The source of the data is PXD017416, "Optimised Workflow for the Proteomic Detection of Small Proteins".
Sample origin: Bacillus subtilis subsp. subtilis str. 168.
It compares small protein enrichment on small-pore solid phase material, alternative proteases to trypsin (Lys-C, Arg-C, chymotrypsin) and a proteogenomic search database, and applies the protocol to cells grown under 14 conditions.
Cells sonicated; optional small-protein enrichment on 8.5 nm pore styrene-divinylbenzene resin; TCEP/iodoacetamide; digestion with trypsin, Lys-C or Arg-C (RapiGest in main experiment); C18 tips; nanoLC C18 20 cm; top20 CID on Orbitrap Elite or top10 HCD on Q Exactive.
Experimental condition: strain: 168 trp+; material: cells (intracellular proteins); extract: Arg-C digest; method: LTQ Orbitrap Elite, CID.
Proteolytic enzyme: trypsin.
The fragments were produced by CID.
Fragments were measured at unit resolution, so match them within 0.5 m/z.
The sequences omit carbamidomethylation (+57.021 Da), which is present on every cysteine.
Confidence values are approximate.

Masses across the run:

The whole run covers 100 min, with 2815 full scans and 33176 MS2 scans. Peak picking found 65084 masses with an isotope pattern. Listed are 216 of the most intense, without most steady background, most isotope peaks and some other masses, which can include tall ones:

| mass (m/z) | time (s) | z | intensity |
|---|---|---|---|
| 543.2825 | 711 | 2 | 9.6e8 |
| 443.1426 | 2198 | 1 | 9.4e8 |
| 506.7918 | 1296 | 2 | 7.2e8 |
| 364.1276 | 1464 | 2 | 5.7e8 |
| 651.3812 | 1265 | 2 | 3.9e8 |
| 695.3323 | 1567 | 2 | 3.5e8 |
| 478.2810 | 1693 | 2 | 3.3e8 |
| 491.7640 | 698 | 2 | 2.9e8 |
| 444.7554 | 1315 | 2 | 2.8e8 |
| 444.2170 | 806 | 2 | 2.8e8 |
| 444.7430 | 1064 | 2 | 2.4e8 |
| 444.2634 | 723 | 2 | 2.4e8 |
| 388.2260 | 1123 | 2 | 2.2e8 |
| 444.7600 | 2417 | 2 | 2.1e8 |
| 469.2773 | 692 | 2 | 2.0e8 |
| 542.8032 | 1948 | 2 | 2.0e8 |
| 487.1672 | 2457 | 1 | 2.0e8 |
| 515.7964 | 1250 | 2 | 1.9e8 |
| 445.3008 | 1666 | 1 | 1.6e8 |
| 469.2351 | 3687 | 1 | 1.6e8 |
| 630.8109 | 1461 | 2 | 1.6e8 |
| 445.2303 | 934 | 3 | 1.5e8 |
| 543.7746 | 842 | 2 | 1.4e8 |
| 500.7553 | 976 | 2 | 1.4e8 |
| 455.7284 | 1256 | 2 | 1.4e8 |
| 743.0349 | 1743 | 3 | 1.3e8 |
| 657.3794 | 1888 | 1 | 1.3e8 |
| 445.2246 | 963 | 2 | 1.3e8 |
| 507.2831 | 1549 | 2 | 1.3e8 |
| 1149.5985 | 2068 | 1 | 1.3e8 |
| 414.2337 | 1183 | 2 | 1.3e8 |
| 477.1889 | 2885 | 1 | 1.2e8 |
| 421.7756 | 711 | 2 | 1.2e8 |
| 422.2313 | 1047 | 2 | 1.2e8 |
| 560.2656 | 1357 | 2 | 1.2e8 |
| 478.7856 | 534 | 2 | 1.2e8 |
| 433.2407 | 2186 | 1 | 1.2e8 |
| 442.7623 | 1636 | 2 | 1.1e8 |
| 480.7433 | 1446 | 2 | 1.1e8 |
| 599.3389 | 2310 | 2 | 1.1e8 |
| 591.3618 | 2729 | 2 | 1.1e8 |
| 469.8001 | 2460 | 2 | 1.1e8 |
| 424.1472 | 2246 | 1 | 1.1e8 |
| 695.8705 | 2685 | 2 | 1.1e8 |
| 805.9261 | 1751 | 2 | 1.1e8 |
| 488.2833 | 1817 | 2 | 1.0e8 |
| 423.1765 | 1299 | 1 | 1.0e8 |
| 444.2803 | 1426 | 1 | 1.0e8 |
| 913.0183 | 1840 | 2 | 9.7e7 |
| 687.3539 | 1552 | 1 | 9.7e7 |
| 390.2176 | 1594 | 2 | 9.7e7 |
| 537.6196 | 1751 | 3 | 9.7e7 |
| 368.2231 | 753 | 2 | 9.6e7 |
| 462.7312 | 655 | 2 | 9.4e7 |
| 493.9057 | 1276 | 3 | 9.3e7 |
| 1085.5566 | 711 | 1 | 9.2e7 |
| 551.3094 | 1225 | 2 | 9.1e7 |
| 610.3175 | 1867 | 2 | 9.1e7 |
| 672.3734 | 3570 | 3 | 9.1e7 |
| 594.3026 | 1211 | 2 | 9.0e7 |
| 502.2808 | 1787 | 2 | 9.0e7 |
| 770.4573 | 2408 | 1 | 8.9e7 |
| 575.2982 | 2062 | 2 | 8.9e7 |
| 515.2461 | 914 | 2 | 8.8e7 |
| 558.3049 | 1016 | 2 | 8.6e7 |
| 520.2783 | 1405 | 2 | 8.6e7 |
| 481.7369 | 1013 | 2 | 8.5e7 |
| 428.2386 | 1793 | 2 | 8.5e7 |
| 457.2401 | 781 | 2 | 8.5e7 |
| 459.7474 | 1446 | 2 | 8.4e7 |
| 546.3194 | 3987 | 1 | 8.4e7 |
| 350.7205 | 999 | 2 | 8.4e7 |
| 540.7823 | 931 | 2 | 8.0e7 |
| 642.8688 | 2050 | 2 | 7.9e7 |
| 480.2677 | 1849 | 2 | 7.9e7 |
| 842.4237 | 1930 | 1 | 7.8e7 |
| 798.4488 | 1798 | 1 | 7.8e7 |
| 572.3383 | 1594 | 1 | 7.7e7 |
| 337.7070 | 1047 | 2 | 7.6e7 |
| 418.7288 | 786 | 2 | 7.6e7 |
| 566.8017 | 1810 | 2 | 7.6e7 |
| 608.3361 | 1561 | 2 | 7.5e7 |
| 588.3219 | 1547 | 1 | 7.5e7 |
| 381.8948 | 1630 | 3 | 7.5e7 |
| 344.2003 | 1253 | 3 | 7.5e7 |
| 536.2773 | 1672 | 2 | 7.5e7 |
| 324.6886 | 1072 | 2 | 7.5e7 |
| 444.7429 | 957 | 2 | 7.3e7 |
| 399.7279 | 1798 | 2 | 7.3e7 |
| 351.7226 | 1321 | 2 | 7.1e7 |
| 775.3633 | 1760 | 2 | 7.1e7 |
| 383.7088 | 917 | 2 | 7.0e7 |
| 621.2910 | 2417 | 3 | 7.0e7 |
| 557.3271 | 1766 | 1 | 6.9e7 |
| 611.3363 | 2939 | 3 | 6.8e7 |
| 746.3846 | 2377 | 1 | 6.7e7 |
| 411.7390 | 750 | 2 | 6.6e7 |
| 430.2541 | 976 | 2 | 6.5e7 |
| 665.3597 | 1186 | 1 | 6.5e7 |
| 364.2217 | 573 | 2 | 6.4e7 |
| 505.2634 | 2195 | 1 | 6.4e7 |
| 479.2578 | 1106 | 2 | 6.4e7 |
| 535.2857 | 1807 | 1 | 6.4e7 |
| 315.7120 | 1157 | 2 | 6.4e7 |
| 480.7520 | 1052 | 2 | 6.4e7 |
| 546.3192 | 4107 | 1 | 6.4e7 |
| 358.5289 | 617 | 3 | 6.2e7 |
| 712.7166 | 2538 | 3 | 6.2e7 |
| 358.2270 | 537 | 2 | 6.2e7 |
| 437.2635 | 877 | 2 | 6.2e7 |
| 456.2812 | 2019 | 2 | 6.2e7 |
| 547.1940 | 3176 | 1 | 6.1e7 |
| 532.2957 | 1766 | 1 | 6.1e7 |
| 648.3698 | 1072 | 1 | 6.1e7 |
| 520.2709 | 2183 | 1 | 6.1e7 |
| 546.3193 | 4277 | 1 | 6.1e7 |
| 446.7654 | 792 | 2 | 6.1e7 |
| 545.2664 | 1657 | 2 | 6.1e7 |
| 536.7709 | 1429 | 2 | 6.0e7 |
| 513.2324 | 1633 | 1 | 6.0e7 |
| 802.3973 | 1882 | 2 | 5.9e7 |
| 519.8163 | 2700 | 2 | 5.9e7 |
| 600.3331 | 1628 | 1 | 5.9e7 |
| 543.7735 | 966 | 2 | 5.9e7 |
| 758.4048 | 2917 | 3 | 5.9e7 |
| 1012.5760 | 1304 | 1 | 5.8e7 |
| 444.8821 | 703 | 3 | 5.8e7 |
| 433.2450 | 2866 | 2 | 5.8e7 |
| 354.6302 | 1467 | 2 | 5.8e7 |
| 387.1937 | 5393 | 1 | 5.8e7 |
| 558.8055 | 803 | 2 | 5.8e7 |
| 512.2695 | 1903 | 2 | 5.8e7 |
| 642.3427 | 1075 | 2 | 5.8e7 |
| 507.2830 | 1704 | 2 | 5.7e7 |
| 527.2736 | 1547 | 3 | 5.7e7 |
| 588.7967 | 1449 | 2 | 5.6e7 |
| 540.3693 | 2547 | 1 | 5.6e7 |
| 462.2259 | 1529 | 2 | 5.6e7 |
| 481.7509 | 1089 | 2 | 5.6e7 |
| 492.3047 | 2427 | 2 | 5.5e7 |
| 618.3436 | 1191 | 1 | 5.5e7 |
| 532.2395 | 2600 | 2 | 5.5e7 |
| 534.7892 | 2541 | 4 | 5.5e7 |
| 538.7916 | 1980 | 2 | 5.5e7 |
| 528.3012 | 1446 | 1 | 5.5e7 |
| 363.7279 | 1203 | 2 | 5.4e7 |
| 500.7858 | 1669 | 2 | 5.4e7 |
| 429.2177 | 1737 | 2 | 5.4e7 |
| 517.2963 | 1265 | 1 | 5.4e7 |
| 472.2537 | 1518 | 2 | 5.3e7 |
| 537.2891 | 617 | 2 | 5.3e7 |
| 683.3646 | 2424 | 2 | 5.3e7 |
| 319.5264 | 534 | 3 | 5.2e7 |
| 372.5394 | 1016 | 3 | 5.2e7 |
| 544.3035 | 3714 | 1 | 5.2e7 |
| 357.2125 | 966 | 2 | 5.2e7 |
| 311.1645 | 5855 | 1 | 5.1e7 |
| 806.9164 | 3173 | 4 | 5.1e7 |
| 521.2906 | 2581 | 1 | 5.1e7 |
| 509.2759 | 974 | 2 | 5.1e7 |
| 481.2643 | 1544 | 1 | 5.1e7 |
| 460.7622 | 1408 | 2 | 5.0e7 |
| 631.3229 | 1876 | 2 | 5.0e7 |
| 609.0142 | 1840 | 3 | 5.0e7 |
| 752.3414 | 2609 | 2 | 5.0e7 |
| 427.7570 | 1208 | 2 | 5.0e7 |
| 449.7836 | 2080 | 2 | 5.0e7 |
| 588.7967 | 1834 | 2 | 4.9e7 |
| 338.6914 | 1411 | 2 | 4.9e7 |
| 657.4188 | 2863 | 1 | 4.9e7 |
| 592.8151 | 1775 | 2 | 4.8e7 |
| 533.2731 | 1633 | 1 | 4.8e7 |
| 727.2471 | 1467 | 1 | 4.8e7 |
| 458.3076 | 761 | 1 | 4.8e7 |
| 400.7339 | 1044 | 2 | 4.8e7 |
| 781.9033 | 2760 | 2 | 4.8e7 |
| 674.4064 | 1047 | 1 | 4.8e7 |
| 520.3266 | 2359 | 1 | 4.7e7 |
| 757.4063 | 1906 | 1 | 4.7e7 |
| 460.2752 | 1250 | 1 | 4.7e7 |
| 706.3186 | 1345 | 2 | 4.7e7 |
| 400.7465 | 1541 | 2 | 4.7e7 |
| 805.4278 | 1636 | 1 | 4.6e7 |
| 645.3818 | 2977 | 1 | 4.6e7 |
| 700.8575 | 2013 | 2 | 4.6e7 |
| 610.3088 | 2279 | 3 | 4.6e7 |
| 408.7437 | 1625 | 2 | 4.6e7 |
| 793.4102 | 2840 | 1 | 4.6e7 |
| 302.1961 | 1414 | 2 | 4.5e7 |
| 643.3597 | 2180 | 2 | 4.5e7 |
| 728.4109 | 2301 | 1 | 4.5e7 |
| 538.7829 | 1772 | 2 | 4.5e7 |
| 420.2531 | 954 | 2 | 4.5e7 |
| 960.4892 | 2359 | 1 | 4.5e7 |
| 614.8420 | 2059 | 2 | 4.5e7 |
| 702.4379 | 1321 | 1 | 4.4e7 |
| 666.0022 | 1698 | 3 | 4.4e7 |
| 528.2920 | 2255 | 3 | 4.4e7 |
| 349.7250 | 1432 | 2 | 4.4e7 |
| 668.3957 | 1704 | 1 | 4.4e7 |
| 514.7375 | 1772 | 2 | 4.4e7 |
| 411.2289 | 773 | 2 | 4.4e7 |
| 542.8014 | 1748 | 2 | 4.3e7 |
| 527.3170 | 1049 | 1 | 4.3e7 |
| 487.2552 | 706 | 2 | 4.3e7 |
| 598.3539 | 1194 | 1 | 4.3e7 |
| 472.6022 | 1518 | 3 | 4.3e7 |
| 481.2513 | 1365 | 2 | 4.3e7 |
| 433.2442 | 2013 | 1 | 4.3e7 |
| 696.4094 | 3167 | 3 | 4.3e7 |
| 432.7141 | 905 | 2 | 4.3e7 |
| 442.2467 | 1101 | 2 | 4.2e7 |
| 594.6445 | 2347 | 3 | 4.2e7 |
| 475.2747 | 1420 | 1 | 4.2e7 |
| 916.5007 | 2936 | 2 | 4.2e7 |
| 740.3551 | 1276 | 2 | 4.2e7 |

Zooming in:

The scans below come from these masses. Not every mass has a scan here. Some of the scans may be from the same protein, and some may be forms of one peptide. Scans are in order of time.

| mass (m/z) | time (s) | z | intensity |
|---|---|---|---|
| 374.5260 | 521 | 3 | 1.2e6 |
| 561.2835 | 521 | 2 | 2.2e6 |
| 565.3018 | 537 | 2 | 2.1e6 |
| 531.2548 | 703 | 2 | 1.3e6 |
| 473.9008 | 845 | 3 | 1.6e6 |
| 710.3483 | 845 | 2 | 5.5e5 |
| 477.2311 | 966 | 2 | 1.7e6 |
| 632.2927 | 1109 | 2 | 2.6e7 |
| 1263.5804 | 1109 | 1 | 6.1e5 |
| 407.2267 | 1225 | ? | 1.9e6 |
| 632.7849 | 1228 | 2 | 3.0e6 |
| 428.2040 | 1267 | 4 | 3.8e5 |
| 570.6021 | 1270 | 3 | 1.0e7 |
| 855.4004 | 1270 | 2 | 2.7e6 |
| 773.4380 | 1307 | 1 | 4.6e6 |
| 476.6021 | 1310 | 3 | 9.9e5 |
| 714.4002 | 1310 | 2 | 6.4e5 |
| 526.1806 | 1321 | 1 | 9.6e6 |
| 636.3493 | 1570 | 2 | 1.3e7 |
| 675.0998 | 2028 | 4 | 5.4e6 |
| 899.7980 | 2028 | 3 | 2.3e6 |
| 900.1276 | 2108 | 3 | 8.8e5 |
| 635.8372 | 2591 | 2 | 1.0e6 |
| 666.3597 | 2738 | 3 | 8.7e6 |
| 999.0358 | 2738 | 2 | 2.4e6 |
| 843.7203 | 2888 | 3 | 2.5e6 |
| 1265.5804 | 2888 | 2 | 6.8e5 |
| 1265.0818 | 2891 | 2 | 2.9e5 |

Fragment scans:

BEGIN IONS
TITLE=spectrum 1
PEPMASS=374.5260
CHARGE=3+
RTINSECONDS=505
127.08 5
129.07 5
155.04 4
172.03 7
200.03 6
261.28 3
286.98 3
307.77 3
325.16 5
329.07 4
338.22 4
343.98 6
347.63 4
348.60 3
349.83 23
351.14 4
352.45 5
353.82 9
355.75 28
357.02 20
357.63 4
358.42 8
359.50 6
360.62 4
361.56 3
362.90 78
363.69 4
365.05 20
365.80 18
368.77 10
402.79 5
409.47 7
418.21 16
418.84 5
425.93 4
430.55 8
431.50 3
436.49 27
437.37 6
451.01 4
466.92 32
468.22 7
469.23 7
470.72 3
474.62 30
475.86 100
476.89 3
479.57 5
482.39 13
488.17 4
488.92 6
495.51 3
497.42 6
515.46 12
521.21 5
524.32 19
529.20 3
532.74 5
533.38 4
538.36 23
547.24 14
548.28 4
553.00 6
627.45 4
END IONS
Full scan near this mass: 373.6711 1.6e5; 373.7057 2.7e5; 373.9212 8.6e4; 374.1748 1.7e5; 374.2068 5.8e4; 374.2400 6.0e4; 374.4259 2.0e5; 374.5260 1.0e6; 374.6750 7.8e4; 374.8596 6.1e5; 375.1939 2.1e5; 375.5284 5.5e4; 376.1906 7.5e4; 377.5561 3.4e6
Call: GNDSVKDKMK (probable, 90%)
From: Stress response protein CsbD (csbD, P70964)
What each peak is: {"172.03": "b2+", "349.83": "b7-H2O++ or y9-H2O+++", "355.75": "y9+++", "357.02": "b4-NH3+", "368.77": "parent-H2O+++", "418.21": "y7++", "466.92": "y8-H2O++", "475.86": "y8++", "521.21": "y4+"}

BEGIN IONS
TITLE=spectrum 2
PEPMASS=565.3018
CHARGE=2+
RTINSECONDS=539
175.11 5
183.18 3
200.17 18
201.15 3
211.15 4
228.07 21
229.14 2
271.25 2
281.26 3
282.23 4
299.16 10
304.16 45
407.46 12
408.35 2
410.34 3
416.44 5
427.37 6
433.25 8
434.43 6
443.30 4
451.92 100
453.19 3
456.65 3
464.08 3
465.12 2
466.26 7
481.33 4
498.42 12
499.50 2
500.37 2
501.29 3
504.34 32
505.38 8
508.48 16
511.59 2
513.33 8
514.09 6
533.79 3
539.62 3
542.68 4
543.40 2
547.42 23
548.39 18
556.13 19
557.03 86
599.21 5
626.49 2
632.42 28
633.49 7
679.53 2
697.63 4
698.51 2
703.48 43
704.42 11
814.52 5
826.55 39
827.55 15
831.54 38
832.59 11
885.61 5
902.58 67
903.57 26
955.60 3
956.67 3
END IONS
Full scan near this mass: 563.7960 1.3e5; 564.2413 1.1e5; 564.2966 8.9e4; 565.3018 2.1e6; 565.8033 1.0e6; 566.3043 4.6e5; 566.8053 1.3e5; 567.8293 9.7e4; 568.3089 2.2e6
Call: NIAQAKAEER (secure, 99%)
From: Flotillin-like protein FloA (floA, P54466)
What each peak is: {"175.11": "y1+", "200.17": "a2+", "211.15": "b2-NH3+", "271.25": "a3+", "281.26": "b3-H2O+", "282.23": "b3-NH3+", "299.16": "b3+", "304.16": "y2+", "407.46": "y7-H2O++", "410.34": "b4-NH3+", "427.37": "b4+", "433.25": "y3+", "451.92": "y8++", "481.33": "b5-NH3+", "498.42": "b5+", "499.50": "b5+ 13C", "504.34": "y4+", "505.38": "y4+ 13C", "508.48": "y9++", "626.49": "b6+", "632.42": "y5+", "633.49": "y5+ 13C", "679.53": "b7-H2O+", "697.63": "b7+", "698.51": "b7+ 13C", "703.48": "y6+", "704.42": "y6+ 13C", "814.52": "y7-NH3+", "826.55": "b8+", "827.55": "b8+ 13C", "831.54": "y7+", "832.59": "y7+ 13C", "885.61": "y8-NH3+", "902.58": "y8+", "903.57": "y8+ 13C", "955.60": "b9+", "956.67": "b9+ 13C"}

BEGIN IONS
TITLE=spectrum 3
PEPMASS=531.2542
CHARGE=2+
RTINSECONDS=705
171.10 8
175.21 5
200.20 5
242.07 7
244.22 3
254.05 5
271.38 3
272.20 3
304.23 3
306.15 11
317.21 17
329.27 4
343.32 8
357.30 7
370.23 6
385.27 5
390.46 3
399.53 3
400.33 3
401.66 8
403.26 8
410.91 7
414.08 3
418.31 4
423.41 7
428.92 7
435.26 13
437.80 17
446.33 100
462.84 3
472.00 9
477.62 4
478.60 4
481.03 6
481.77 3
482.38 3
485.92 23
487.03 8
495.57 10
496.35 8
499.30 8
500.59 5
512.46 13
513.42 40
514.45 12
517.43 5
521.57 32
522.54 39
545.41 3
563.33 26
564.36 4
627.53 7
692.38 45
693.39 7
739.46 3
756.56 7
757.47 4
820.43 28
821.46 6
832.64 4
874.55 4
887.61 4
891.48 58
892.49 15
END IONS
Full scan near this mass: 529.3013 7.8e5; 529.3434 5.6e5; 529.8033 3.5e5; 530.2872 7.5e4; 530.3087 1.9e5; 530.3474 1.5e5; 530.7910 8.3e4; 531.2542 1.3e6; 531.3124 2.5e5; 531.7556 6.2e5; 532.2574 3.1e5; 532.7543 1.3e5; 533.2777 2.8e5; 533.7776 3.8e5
Call: AVAQEQEMR (secure, 99%)
From: Flotillin-like protein FloA (floA, P54466)
What each peak is: {"171.10": "b2+", "175.21": "y1+", "306.15": "y2+", "370.23": "b4+", "418.31": "y3-NH3+", "435.26": "y3+", "446.33": "y7++", "482.38": "b5-NH3+", "499.30": "b5+", "522.54": "parent-H2O++", "563.33": "y4+", "564.36": "y4+ 13C", "692.38": "y5+", "693.39": "y5+ 13C", "739.46": "b7-NH3+", "756.56": "b7+", "757.47": "b7+ 13C", "820.43": "y6+", "821.46": "y6+ 13C", "891.48": "y7+", "892.49": "y7+ 13C"}

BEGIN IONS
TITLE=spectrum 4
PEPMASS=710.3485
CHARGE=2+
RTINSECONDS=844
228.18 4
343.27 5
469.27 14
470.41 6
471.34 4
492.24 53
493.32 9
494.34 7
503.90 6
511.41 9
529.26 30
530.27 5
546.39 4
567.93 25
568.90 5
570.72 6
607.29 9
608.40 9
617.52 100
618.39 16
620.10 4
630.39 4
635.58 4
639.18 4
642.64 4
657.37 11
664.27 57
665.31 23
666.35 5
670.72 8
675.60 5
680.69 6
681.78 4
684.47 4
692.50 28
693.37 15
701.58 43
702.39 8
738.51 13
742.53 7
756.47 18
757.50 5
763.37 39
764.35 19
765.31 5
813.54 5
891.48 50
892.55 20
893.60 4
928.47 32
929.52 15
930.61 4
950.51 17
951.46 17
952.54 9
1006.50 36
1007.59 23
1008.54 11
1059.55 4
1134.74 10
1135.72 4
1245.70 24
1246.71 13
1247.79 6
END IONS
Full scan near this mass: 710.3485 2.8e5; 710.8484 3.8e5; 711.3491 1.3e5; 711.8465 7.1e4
Call: GEVKDKVGDMADR (secure, 99%)
From: Stress response protein CsbD (csbD, P70964)
What each peak is: {"343.27": "y3-H2O+", "492.24": "y4+", "493.32": "y4+ 13C", "503.90": "y9++", "511.41": "b5-H2O+", "529.26": "b5+", "530.27": "b5+ 13C", "567.93": "y10++", "607.29": "y5+", "608.40": "y11-H2O++", "617.52": "y11++", "657.37": "b6+", "664.27": "y6+", "665.31": "y6+ 13C", "701.58": "parent-H2O++", "738.51": "b7-H2O+", "756.47": "b7+", "757.50": "b7+ 13C", "763.37": "y7+", "764.35": "y7+ 13C", "813.54": "b8+", "891.48": "y8+", "892.55": "y8+ 13C", "928.47": "b9+", "929.52": "b9+ 13C", "1006.50": "y9+", "1007.59": "y9+ 13C", "1059.55": "b10+", "1134.74": "y10+", "1135.72": "y10+ 13C", "1245.70": "b12+", "1246.71": "b12+ 13C"}

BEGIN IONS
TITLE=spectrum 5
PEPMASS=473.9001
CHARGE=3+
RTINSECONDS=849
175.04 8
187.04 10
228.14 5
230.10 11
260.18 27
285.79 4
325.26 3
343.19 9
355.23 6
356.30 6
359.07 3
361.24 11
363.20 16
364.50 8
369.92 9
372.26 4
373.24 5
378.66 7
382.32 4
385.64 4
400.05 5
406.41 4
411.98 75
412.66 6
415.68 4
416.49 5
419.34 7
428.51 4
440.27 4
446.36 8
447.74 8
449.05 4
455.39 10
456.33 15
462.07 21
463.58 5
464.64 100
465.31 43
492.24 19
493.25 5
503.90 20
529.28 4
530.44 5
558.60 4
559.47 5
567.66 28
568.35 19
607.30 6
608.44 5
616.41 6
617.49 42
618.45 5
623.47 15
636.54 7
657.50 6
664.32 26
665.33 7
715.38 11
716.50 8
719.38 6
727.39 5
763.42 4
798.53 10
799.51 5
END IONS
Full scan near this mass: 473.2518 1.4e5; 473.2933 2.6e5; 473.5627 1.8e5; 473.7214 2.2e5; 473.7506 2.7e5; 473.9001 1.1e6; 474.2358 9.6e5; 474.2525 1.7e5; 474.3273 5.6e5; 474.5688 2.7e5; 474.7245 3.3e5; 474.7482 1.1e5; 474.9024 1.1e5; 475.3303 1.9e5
Same neutral mass as scan 4, in a different charge state and at about the same time. Recurring here: scan 4's b6+, y4+, y5+, y6+, y7+, y9++, y10++ and y11++.
Call: GEVKDKVGDMADR (secure, 99%)
From: Stress response protein CsbD (csbD, P70964)
What each peak is: {"175.04": "y1+", "187.04": "b2+", "343.19": "y3-H2O+", "361.24": "y3+", "369.92": "b7-H2O++", "382.32": "y7++", "411.98": "y11+++", "446.36": "y8++", "464.64": "b9++", "492.24": "y4+", "493.25": "y4+ 13C", "503.90": "y9++", "529.28": "b5+", "530.44": "b10++", "567.66": "y10++", "607.30": "y5+", "617.49": "y11++", "623.47": "b12++", "657.50": "b6+", "664.32": "y6+", "665.33": "y6+ 13C", "763.42": "y7+"}

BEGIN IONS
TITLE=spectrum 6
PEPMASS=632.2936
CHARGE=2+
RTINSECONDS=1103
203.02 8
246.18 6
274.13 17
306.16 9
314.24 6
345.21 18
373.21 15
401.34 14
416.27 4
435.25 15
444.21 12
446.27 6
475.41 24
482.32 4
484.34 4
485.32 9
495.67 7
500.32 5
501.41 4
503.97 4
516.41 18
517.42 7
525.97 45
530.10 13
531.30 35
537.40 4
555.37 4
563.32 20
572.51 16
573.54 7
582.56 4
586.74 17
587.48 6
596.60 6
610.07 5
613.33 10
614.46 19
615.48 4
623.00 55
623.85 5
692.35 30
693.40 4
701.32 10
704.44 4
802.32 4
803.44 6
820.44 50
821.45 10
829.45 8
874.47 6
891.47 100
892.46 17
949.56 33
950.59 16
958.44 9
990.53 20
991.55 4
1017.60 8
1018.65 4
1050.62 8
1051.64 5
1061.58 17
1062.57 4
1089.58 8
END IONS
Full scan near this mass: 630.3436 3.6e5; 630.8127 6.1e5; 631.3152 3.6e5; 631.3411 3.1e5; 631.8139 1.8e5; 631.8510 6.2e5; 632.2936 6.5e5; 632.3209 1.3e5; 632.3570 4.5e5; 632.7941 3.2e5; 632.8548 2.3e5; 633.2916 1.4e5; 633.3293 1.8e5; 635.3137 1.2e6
Compared with scan 3, the neutral mass is about 202.08 Da heavier. Recurring here: scan 3's y2+, y3+, y4+, y5+, y6+, y7+ and y7++. Shifted by that mass: scan 3's b2+ to 373.21 (b4+ here), b5+ to 701.32 (b7+ here), b7+ to 958.44 (b9+ here).
Call: AMAVAQEQEMR (secure, 99%)
From: Flotillin-like protein FloA (floA, P54466)
What each peak is: {"203.02": "b2+", "246.18": "a3+", "274.13": "b3+", "306.16": "y2+", "345.21": "a4+", "373.21": "b4+", "416.27": "a5+", "435.25": "y3+", "444.21": "b5+", "446.27": "y7++", "531.30": "y9++", "555.37": "b6-NH3+", "563.32": "y4+", "623.00": "parent-H2O++", "692.35": "y5+", "693.40": "y5+ 13C", "701.32": "b7+", "802.32": "y6-H2O+", "803.44": "y6-NH3+", "820.44": "y6+", "821.45": "y6+ 13C", "829.45": "b8+", "874.47": "y7-NH3+", "891.47": "y7+", "892.46": "y7+ 13C", "958.44": "b9+", "990.53": "y8+", "991.55": "y8+ 13C", "1061.58": "y9+", "1062.57": "y9+ 13C", "1089.58": "b10+"}

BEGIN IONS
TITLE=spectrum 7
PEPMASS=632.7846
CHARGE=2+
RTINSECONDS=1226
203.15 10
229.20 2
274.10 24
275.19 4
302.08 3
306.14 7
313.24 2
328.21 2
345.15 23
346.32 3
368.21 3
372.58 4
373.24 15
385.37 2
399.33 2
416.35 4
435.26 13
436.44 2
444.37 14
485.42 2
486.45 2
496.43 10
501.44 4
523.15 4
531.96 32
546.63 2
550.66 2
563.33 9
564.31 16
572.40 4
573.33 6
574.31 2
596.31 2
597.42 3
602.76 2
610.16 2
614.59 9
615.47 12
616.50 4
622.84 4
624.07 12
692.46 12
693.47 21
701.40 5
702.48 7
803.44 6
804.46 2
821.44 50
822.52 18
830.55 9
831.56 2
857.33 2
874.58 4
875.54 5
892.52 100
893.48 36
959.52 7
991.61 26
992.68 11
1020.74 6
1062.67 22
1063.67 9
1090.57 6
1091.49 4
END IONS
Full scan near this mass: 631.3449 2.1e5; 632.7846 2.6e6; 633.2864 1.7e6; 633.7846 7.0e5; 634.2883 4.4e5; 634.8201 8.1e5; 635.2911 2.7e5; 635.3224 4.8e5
Relative to scan 6, the neutral mass is about 0.98 Da heavier. Shared peaks include that scan's b2+, b3+, b4+, b5+, b7+, y2+ and y3+.
Call: AMAVAQEQ(+0.98)EMR (favoured, 65%); or AMAVAQ(+0.98)EQEMR (outside chance, 35%)
Too few site-determining ions to place the modification firmly.
From: Flotillin-like protein FloA (floA, P54466)
What each peak is for the first candidate: {"203.15": "b2+", "274.10": "b3+", "306.14": "y2+", "373.24": "b4+", "416.35": "a5+", "435.26": "y3+", "436.44": "y3+ 13C", "444.37": "b5+", "496.43": "y8++", "531.96": "y9++", "564.31": "y4+", "572.40": "b6+", "597.42": "y10++", "624.07": "parent-H2O++", "693.47": "y5+", "701.40": "b7+", "803.44": "y6-H2O+", "821.44": "y6+", "822.52": "y6+ 13C", "830.55": "b8+", "831.56": "b8+ 13C", "875.54": "y7-NH3+", "892.52": "y7+", "893.48": "y7+ 13C", "959.52": "b9+", "991.61": "y8+", "992.68": "y8+ 13C", "1062.67": "y9+", "1063.67": "y9+ 13C", "1090.57": "b10+", "1091.49": "b10+ 13C"}

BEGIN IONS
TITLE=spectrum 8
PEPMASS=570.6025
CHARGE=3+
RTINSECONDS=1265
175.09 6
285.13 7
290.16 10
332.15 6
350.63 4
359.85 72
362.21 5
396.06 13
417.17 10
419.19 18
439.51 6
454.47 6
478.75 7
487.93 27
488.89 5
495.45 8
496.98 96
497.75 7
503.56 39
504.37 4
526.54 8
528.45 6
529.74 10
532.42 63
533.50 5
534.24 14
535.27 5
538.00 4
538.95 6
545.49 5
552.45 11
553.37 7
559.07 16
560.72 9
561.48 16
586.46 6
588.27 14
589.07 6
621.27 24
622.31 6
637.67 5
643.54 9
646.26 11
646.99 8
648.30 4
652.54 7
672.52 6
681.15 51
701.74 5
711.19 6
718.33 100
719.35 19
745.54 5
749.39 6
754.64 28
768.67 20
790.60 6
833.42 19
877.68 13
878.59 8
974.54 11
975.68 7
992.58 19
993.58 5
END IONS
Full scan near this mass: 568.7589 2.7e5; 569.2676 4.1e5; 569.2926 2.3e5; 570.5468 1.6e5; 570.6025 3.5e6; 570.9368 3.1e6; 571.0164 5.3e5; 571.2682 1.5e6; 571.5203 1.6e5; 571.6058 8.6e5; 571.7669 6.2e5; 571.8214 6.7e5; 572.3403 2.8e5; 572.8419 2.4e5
Call: DSFGKLTKDPSDEDR (secure, 99%)
From: Flotillin-like protein FloA (floA, P54466)
What each peak is: {"290.16": "y2+", "332.15": "b3-H2O+", "359.85": "y6++", "417.17": "y7++", "419.19": "y3+", "439.51": "b8++", "487.93": "b9-H2O++", "496.98": "b9++", "503.56": "y13+++", "534.24": "y4+", "545.49": "b10++", "588.27": "y10++", "621.27": "y5+", "622.31": "y5+ 13C", "643.54": "y11-H2O++", "646.26": "b12++", "648.30": "b6+", "652.54": "y11++", "681.15": "y12++", "718.33": "y6+", "719.35": "y6+ 13C", "749.39": "b7+", "754.64": "y13++", "768.67": "b14++", "833.42": "y7+", "974.54": "b9-H2O+", "975.68": "b9-H2O+ 13C", "992.58": "b9+", "993.58": "b9+ 13C"}

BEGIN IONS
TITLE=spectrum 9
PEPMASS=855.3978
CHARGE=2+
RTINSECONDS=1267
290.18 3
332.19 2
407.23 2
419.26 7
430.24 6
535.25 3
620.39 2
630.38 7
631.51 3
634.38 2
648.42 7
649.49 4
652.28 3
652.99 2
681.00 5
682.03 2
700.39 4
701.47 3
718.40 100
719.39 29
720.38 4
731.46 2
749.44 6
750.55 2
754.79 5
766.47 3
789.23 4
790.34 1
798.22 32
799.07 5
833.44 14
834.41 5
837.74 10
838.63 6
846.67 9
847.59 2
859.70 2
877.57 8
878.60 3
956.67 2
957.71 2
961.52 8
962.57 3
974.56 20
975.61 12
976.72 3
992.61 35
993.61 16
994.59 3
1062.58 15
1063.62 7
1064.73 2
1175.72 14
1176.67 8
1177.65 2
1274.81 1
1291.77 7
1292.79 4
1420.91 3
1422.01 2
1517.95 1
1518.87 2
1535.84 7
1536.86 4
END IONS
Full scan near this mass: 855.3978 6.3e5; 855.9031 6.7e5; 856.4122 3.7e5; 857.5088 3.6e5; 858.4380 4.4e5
Same neutral mass as scan 8, at another charge and at about the same time. Shared peaks include that scan's b6+, b7+, b9+, y2+, y3+, y6+, y7+ and y12++.
Call: DSFGKLTKDPSDEDR (secure, 99%)
From: Flotillin-like protein FloA (floA, P54466)
What each peak is: {"290.18": "y2+", "332.19": "b3-H2O+", "407.23": "b4+", "419.26": "y3+", "535.25": "b5+", "630.38": "b6-H2O+", "648.42": "b6+", "681.00": "y12++", "700.39": "y6-H2O+", "718.40": "y6+", "719.39": "y6+ 13C", "731.46": "b7-H2O+", "749.44": "b7+", "750.55": "b7+ 13C", "798.22": "y14++", "833.44": "y7+", "834.41": "y7+ 13C", "846.67": "parent-H2O++", "877.57": "b8+", "878.60": "b8+ 13C", "961.52": "y8+", "962.57": "y8+ 13C", "974.56": "b9-H2O+", "992.61": "b9+", "993.61": "b9+ 13C", "1062.58": "y9+", "1063.62": "y9+ 13C", "1175.72": "y10+", "1291.77": "b12+", "1292.79": "b12+ 13C", "1535.84": "b14+", "1536.86": "b14+ 13C"}

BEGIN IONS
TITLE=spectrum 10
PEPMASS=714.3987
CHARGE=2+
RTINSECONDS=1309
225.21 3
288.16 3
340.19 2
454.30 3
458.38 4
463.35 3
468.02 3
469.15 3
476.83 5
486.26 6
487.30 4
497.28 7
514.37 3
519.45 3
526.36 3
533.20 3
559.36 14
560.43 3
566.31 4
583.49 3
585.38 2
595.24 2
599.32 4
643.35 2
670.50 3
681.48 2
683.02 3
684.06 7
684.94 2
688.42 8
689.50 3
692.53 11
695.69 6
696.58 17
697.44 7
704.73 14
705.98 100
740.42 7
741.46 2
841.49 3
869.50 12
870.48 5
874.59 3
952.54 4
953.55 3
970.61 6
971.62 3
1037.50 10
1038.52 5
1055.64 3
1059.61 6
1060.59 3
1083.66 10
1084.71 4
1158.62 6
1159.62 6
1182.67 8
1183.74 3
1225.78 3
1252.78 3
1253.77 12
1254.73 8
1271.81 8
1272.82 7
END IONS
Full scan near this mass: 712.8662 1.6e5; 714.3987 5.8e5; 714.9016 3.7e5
Call: RLVGGAGEETIVAR (secure, 99%)
From: Flotillin-like protein FloA (floA, P54466)
What each peak is: {"458.38": "y4+", "526.36": "a6+", "559.36": "y5+", "560.43": "y5+ 13C", "670.50": "y6-H2O+", "688.42": "y6+", "689.50": "y6+ 13C", "740.42": "b8+", "741.46": "b8+ 13C", "841.49": "a9+", "869.50": "b9+", "870.48": "b9+ 13C", "874.59": "y8+", "952.54": "b10-H2O+", "970.61": "b10+", "971.62": "b10+ 13C", "1055.64": "a11+", "1059.61": "y11+", "1060.59": "y11+ 13C", "1083.66": "b11+", "1084.71": "b11+ 13C", "1158.62": "y12+", "1182.67": "b12+", "1183.74": "b12+ 13C", "1225.78": "a13+", "1253.77": "b13+", "1271.81": "y13+", "1272.82": "y13+ 13C"}

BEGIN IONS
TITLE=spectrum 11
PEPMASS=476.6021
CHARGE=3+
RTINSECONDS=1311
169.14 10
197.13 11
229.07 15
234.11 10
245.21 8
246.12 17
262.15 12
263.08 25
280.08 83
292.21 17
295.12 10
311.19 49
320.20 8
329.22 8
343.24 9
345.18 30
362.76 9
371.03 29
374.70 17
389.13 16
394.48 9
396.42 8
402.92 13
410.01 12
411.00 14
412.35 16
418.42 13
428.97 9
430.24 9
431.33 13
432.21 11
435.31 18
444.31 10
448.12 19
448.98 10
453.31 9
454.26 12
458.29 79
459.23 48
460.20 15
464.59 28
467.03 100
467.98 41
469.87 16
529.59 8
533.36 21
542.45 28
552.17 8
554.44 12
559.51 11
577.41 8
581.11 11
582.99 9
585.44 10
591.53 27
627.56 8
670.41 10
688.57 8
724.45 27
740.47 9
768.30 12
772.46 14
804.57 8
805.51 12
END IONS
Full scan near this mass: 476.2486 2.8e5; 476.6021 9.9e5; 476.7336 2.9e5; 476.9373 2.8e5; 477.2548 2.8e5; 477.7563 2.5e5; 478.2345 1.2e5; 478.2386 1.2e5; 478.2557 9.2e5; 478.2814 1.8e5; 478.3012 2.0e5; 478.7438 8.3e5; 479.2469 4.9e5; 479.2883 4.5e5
Same neutral mass as scan 10, at another charge and at about the same time. Recurring here: scan 10's b8+, y4+, y5+ and y6+.
Call: RLVGGAGEETIVAR (secure, 99%)
From: Flotillin-like protein FloA (floA, P54466)
What each peak is: {"246.12": "y2+", "280.08": "y5++", "345.18": "y3+", "435.31": "b9++", "458.29": "y4+", "554.44": "b6+", "559.51": "y5+", "627.56": "b13++ or y13-H2O++", "688.57": "y6+", "740.47": "b8+"}

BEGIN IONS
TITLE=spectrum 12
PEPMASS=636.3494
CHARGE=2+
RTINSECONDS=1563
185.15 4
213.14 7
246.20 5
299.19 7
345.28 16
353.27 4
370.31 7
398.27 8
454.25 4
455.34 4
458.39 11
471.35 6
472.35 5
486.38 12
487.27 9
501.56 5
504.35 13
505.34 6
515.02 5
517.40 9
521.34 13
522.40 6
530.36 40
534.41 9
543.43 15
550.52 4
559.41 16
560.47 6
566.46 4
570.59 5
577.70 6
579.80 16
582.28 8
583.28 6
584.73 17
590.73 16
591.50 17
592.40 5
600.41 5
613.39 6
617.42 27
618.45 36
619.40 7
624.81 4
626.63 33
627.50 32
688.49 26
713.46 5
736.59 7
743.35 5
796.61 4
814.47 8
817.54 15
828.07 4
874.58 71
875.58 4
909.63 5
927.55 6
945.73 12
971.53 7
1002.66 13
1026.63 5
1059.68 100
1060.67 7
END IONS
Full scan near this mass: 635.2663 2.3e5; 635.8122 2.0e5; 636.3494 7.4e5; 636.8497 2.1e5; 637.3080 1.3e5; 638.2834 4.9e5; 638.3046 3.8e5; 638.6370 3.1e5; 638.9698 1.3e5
Compared with scan 10, the neutral mass is about 156.10 Da lighter. Recurring here: scan 10's y4+, y5+, y6+, y8+ and y11+. Moved by the same mass: that scan's b9+ to 713.46 (b8+ here), b10+ to 814.47 (b9+ here), b12+ to 1026.63 (b11+ here), y12+ to 1002.66 (y10+ here).
Call: LVGGAGEETIVAR (secure, 99%)
From: Flotillin-like protein FloA (floA, P54466)
What each peak is: {"213.14": "b2+", "246.20": "y2+", "345.28": "y3+", "370.31": "a5+", "398.27": "b5+", "455.34": "b6+", "458.39": "y4+", "521.34": "y11-H2O++", "530.36": "y11++", "559.41": "y5+", "560.47": "y5+ 13C", "566.46": "b7-H2O+", "579.80": "y12++", "688.49": "y6+", "713.46": "b8+", "796.61": "b9-H2O+", "814.47": "b9+", "817.54": "y7+", "874.58": "y8+", "875.58": "y8+ 13C", "909.63": "b10-H2O+", "945.73": "y9+", "1002.66": "y10+", "1026.63": "b11+", "1059.68": "y11+", "1060.67": "y11+ 13C"}

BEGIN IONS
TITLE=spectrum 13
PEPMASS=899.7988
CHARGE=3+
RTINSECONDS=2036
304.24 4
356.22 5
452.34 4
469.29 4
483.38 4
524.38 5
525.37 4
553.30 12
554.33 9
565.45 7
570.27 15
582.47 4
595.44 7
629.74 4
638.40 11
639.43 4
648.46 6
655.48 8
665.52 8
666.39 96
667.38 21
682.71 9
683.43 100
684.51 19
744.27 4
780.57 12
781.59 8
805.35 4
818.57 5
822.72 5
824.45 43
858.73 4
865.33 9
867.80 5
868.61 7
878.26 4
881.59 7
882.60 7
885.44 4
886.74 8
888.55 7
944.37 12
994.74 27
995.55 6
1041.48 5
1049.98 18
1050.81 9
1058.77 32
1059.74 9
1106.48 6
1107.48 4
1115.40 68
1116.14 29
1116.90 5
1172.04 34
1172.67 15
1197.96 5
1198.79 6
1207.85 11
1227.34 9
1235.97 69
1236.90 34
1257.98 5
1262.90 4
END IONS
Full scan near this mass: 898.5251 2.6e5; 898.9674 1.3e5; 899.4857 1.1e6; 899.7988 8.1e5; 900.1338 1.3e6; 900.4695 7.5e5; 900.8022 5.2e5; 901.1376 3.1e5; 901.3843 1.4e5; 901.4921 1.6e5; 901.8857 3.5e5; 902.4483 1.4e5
Call: NIGAILQTDQAEADKNIAQAKAEER (probable, 90%)
From: Flotillin-like protein FloA (floA, P54466)
What each peak is: {"304.24": "y2+", "356.22": "b4+", "469.29": "b5+", "582.47": "b6+", "824.45": "y23+++", "885.44": "y8-NH3+", "886.74": "y16++", "944.37": "y17++", "994.74": "y18++", "1049.98": "y19-NH3++ or y19-H2O++", "1058.77": "y19++", "1115.40": "y20++", "1172.04": "y21++", "1235.97": "y23++"}

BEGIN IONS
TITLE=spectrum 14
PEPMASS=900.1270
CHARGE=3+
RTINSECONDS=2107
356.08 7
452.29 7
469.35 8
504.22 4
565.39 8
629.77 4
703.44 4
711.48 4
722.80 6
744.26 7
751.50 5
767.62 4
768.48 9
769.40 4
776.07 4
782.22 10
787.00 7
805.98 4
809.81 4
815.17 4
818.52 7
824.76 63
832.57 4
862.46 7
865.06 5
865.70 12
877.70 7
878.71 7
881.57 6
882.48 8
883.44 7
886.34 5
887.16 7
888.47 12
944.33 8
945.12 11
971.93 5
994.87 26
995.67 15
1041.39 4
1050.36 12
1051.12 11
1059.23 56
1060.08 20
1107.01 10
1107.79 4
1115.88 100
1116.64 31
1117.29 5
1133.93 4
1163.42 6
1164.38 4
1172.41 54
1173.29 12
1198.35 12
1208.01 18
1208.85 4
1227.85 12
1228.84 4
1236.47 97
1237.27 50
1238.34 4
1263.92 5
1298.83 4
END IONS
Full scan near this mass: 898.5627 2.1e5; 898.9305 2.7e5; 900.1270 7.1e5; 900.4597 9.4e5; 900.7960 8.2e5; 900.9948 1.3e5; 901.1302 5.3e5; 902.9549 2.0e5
Compared with scan 13, the neutral mass is about 0.98 Da heavier. Shared peaks include scan 13's b4+, b5+, y16++, y18++, y19++, y20++, y21++ and y23+++.
Call: NIGAILQTDQAEADKNIAQ(+0.98)AKAEER (favoured, 65%); or NIGAILQTDQAEADKN(+0.98)IAQAKAEER (outside chance, 10%); or NIGAILQ(+0.98)TDQAEADKNIAQAKAEER (outside chance, 10%); or NIGAILQTDQ(+0.98)AEADKNIAQAKAEER (outside chance, 5%)
Too few site-determining ions to place the modification firmly.
From: Flotillin-like protein FloA (floA, P54466)
What each peak is for the first candidate: {"356.08": "b4+", "469.35": "b5+", "504.22": "y4+", "565.39": "b6-NH3+", "703.44": "y6+", "722.80": "y13++", "824.76": "y23+++", "832.57": "y7+", "887.16": "y16++", "994.87": "y18++", "1050.36": "y19-H2O++ or y19-NH3++", "1059.23": "y19++", "1107.01": "y20-NH3++ or y20-H2O++", "1115.88": "y20++", "1172.41": "y21++", "1198.35": "b23++", "1208.01": "y22++", "1236.47": "y23++"}

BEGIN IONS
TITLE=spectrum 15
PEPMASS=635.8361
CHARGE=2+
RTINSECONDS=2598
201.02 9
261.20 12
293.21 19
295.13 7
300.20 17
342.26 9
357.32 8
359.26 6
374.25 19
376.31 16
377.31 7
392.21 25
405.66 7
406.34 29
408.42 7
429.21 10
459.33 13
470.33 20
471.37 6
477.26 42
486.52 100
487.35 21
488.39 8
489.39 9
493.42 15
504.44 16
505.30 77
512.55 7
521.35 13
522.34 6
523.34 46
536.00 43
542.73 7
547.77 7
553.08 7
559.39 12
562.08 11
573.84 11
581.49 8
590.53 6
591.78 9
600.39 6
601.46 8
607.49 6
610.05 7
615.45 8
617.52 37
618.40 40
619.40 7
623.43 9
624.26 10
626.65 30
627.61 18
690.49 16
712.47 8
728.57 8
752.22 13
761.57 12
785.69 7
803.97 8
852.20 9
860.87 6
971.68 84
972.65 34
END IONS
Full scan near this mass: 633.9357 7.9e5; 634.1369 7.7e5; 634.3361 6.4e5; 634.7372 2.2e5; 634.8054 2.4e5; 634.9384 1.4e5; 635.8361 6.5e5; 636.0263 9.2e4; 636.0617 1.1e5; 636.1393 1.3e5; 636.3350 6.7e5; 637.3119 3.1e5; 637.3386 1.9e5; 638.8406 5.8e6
Call: AEVPLAMAEALR (probable, 90%)
From: Flotillin-like protein FloA (floA, P54466)
What each peak is: {"201.02": "b2+", "300.20": "b3+", "342.26": "y3-NH3+", "359.26": "y3+", "470.33": "y4-H2O+", "486.52": "y9++", "536.00": "y10++", "559.39": "y5+", "581.49": "b6+", "600.39": "y11++", "690.49": "y6+", "712.47": "b7+", "761.57": "y7+", "971.68": "y9+", "972.65": "y9+ 13C"}

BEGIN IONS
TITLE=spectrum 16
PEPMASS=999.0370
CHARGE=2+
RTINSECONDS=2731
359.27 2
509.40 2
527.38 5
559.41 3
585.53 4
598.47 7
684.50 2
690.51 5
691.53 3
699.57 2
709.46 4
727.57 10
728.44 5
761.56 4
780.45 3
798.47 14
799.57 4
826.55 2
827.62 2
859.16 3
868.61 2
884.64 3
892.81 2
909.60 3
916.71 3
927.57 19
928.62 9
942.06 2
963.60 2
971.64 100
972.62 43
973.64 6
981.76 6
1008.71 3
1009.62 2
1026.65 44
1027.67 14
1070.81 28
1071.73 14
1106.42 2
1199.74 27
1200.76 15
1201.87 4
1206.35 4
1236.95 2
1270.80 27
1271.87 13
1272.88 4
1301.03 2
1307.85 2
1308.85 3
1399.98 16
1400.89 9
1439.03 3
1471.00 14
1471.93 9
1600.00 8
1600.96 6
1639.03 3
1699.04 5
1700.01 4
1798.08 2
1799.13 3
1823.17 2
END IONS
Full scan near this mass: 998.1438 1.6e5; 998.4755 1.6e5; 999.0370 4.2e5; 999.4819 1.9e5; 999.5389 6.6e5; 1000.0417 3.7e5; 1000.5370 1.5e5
Compared with scan 15, the neutral mass is about 726.40 Da heavier. Recurring here: that scan's y3+, y5+, y6+, y7+ and y9+. Moved by the same mass, divided by the ion's charge: that scan's b2+ to 927.57 (b9+ here), b3+ to 1026.65 (b10+ here), b6+ to 1307.85 (b13+ here), b7+ to 1439.03 (b14+ here), y11++ to 963.60 (y18++ here).
Call: AKVVEAEAEVPLAMAEALR (secure, 99%)
From: Flotillin-like protein FloA (floA, P54466)
What each peak is: {"359.27": "y3+", "509.40": "b5-H2O+", "527.38": "b5+", "559.41": "y5+", "598.47": "b6+", "690.51": "y6+", "691.53": "y6+ 13C", "699.57": "a7+", "709.46": "b7-H2O+", "727.57": "b7+", "728.44": "b7+ 13C", "761.56": "y7+", "780.45": "b8-H2O+", "798.47": "b8+", "799.57": "b8+ 13C", "909.60": "b9-H2O+", "927.57": "b9+", "928.62": "b9+ 13C", "963.60": "y18++", "971.64": "y9+", "972.62": "y9+ 13C", "1008.71": "b10-H2O+", "1026.65": "b10+", "1027.67": "b10+ 13C", "1070.81": "y10+", "1071.73": "y10+ 13C", "1199.74": "y11+", "1200.76": "y11+ 13C", "1236.95": "b12+", "1270.80": "y12+", "1271.87": "y12+ 13C", "1307.85": "b13+", "1399.98": "y13+", "1400.89": "y13+ 13C", "1439.03": "b14+", "1471.00": "y14+", "1471.93": "y14+ 13C", "1600.00": "y15+", "1600.96": "y15+ 13C", "1639.03": "b16+", "1699.04": "y16+", "1700.01": "y16+ 13C", "1798.08": "y17+", "1799.13": "y17+ 13C", "1823.17": "b18+"}

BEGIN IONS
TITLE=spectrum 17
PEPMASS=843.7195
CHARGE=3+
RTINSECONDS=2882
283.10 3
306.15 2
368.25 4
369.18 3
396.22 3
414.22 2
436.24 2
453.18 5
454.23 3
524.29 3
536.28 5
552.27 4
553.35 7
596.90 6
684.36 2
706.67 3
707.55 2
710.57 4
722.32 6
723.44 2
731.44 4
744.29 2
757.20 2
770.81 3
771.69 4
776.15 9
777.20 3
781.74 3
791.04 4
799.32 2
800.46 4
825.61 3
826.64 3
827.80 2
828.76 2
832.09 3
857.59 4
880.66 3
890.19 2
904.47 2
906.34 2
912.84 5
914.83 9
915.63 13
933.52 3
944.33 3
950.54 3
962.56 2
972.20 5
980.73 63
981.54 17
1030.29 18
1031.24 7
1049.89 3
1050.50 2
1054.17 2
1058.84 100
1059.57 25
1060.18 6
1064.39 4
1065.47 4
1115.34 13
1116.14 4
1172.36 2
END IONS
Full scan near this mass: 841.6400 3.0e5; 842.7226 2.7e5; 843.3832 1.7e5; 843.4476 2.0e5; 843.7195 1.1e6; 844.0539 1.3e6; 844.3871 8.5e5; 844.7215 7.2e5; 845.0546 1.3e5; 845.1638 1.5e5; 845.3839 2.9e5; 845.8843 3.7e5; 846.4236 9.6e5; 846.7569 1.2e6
Call: EGNIGVMDYMNIKNIDADTEMR (secure, 99%)
From: Flotillin-like protein FloA (floA, P54466)
What each peak is: {"283.10": "b3-H2O+", "306.15": "y2+", "396.22": "b4-H2O+", "414.22": "b4+", "453.18": "b5-H2O+", "536.28": "y4+", "552.27": "b6-H2O+", "710.57": "y12++", "722.32": "y6+", "723.44": "y6+ 13C", "776.15": "y13++", "799.32": "b8-NH3+", "857.59": "y14++", "904.47": "b16++", "914.83": "y15++", "950.54": "y8+", "980.73": "y16++", "1030.29": "y17++", "1058.84": "y18++", "1064.39": "y9+", "1065.47": "y9+ 13C", "1115.34": "y19++"}

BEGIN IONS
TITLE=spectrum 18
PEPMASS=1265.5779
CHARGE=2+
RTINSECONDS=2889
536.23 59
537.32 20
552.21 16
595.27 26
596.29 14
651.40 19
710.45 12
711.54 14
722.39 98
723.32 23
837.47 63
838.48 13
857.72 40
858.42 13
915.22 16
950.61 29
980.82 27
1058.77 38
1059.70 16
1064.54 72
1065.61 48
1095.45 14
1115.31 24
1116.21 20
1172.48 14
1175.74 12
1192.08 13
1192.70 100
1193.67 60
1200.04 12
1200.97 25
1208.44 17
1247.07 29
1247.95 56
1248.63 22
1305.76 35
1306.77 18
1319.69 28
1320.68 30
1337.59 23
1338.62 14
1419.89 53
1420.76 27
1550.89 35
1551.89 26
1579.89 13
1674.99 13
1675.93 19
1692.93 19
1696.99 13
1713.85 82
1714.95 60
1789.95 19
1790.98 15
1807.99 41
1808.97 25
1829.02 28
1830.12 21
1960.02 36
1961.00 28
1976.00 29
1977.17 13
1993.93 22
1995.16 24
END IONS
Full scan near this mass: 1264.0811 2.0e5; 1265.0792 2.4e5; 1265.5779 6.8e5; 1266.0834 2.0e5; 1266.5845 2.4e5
Call: EGNIGVMDYMNIKNIDADTEMR selected as M+1 (secure, 99%)
From: Flotillin-like protein FloA (floA, P54466)
What each peak is: {"536.23": "y4+", "537.32": "y4+ 13C", "552.21": "b6-H2O+", "651.40": "y5+", "710.45": "y12++", "722.39": "y6+", "723.32": "y6+ 13C", "837.47": "y7+", "838.48": "y7+ 13C", "857.72": "y14++", "915.22": "y15++", "950.61": "y8+", "980.82": "y16++", "1058.77": "y18++", "1064.54": "y9+", "1065.61": "y9+ 13C", "1115.31": "y19++", "1172.48": "y20++", "1175.74": "y10-NH3+", "1192.70": "y10+", "1193.67": "y10+ 13C", "1200.97": "y21++", "1305.76": "y11+", "1306.77": "y11+ 13C", "1319.69": "b12-H2O+", "1320.68": "b12-NH3+", "1337.59": "b12+", "1338.62": "b12+ 13C", "1419.89": "y12+", "1420.76": "y12+ 13C", "1550.89": "y13+", "1551.89": "y13+ 13C", "1579.89": "b14+", "1674.99": "b15-H2O+", "1675.93": "b15-NH3+", "1692.93": "b15+", "1696.99": "y14-NH3+", "1713.85": "y14+", "1714.95": "y14+ 13C", "1789.95": "b16-H2O+", "1807.99": "b16+", "1808.97": "b16+ 13C", "1829.02": "y15+", "1830.12": "y15+ 13C", "1960.02": "y16+", "1961.00": "y16+ 13C", "1976.00": "b18-H2O+", "1977.17": "b18-H2O+ 13C", "1993.93": "b18+"}

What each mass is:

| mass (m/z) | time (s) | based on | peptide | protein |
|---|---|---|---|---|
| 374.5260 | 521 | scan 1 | GNDSVKDKMK | csbD |
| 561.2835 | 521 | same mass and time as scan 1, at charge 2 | GNDSVKDKMK | csbD |
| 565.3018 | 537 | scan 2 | NIAQAKAEER | floA |
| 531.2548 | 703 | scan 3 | AVAQEQEMR | floA |
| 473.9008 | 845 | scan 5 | GEVKDKVGDMADR | csbD |
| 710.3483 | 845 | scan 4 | GEVKDKVGDMADR | csbD |
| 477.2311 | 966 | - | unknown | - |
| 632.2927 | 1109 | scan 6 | AMAVAQEQEMR | floA |
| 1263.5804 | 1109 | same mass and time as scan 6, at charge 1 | AMAVAQEQEMR | floA |
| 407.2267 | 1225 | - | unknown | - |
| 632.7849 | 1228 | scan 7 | AMAVAQEQ(+0.98)EMR (site uncertain) | floA |
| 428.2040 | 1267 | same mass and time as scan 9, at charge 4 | DSFGKLTKDPSDEDR | floA |
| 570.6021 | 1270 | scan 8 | DSFGKLTKDPSDEDR | floA |
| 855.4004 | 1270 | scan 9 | DSFGKLTKDPSDEDR | floA |
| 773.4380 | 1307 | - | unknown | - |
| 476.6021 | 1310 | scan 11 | RLVGGAGEETIVAR | floA |
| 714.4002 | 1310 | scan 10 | RLVGGAGEETIVAR | floA |
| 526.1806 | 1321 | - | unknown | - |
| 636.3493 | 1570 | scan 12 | LVGGAGEETIVAR | floA |
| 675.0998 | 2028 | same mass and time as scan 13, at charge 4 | NIGAILQTDQAEADKNIAQAKAEER | floA |
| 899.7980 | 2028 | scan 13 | NIGAILQTDQAEADKNIAQAKAEER | floA |
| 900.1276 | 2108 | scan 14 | NIGAILQTDQAEADKNIAQ(+0.98)AKAEER (site uncertain) | floA |
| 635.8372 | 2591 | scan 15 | AEVPLAMAEALR | floA |
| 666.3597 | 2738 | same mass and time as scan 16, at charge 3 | AKVVEAEAEVPLAMAEALR | floA |
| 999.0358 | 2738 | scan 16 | AKVVEAEAEVPLAMAEALR | floA |
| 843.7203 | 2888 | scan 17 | EGNIGVMDYMNIKNIDADTEMR | floA |
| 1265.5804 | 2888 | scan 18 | EGNIGVMDYMNIKNIDADTEMR selected as M+1 | floA |
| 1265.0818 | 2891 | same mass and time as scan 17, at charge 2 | EGNIGVMDYMNIKNIDADTEMR | floA |

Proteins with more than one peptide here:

- Scans 1, 4 and 5: 2 peptides of Stress response protein CsbD (csbD, P70964). These scans cover residues 2-11 and 19-31 of its 62 residues.
- Scans 2, 3, 6, 7, 8, 9, 10, 11, 12, 13, 14, 15, 16, 17 and 18: 10 peptides of Flotillin-like protein FloA (floA, P54466). These scans cover residues 162-175, 230-254, 256-266 and 274-329 of its 331 residues.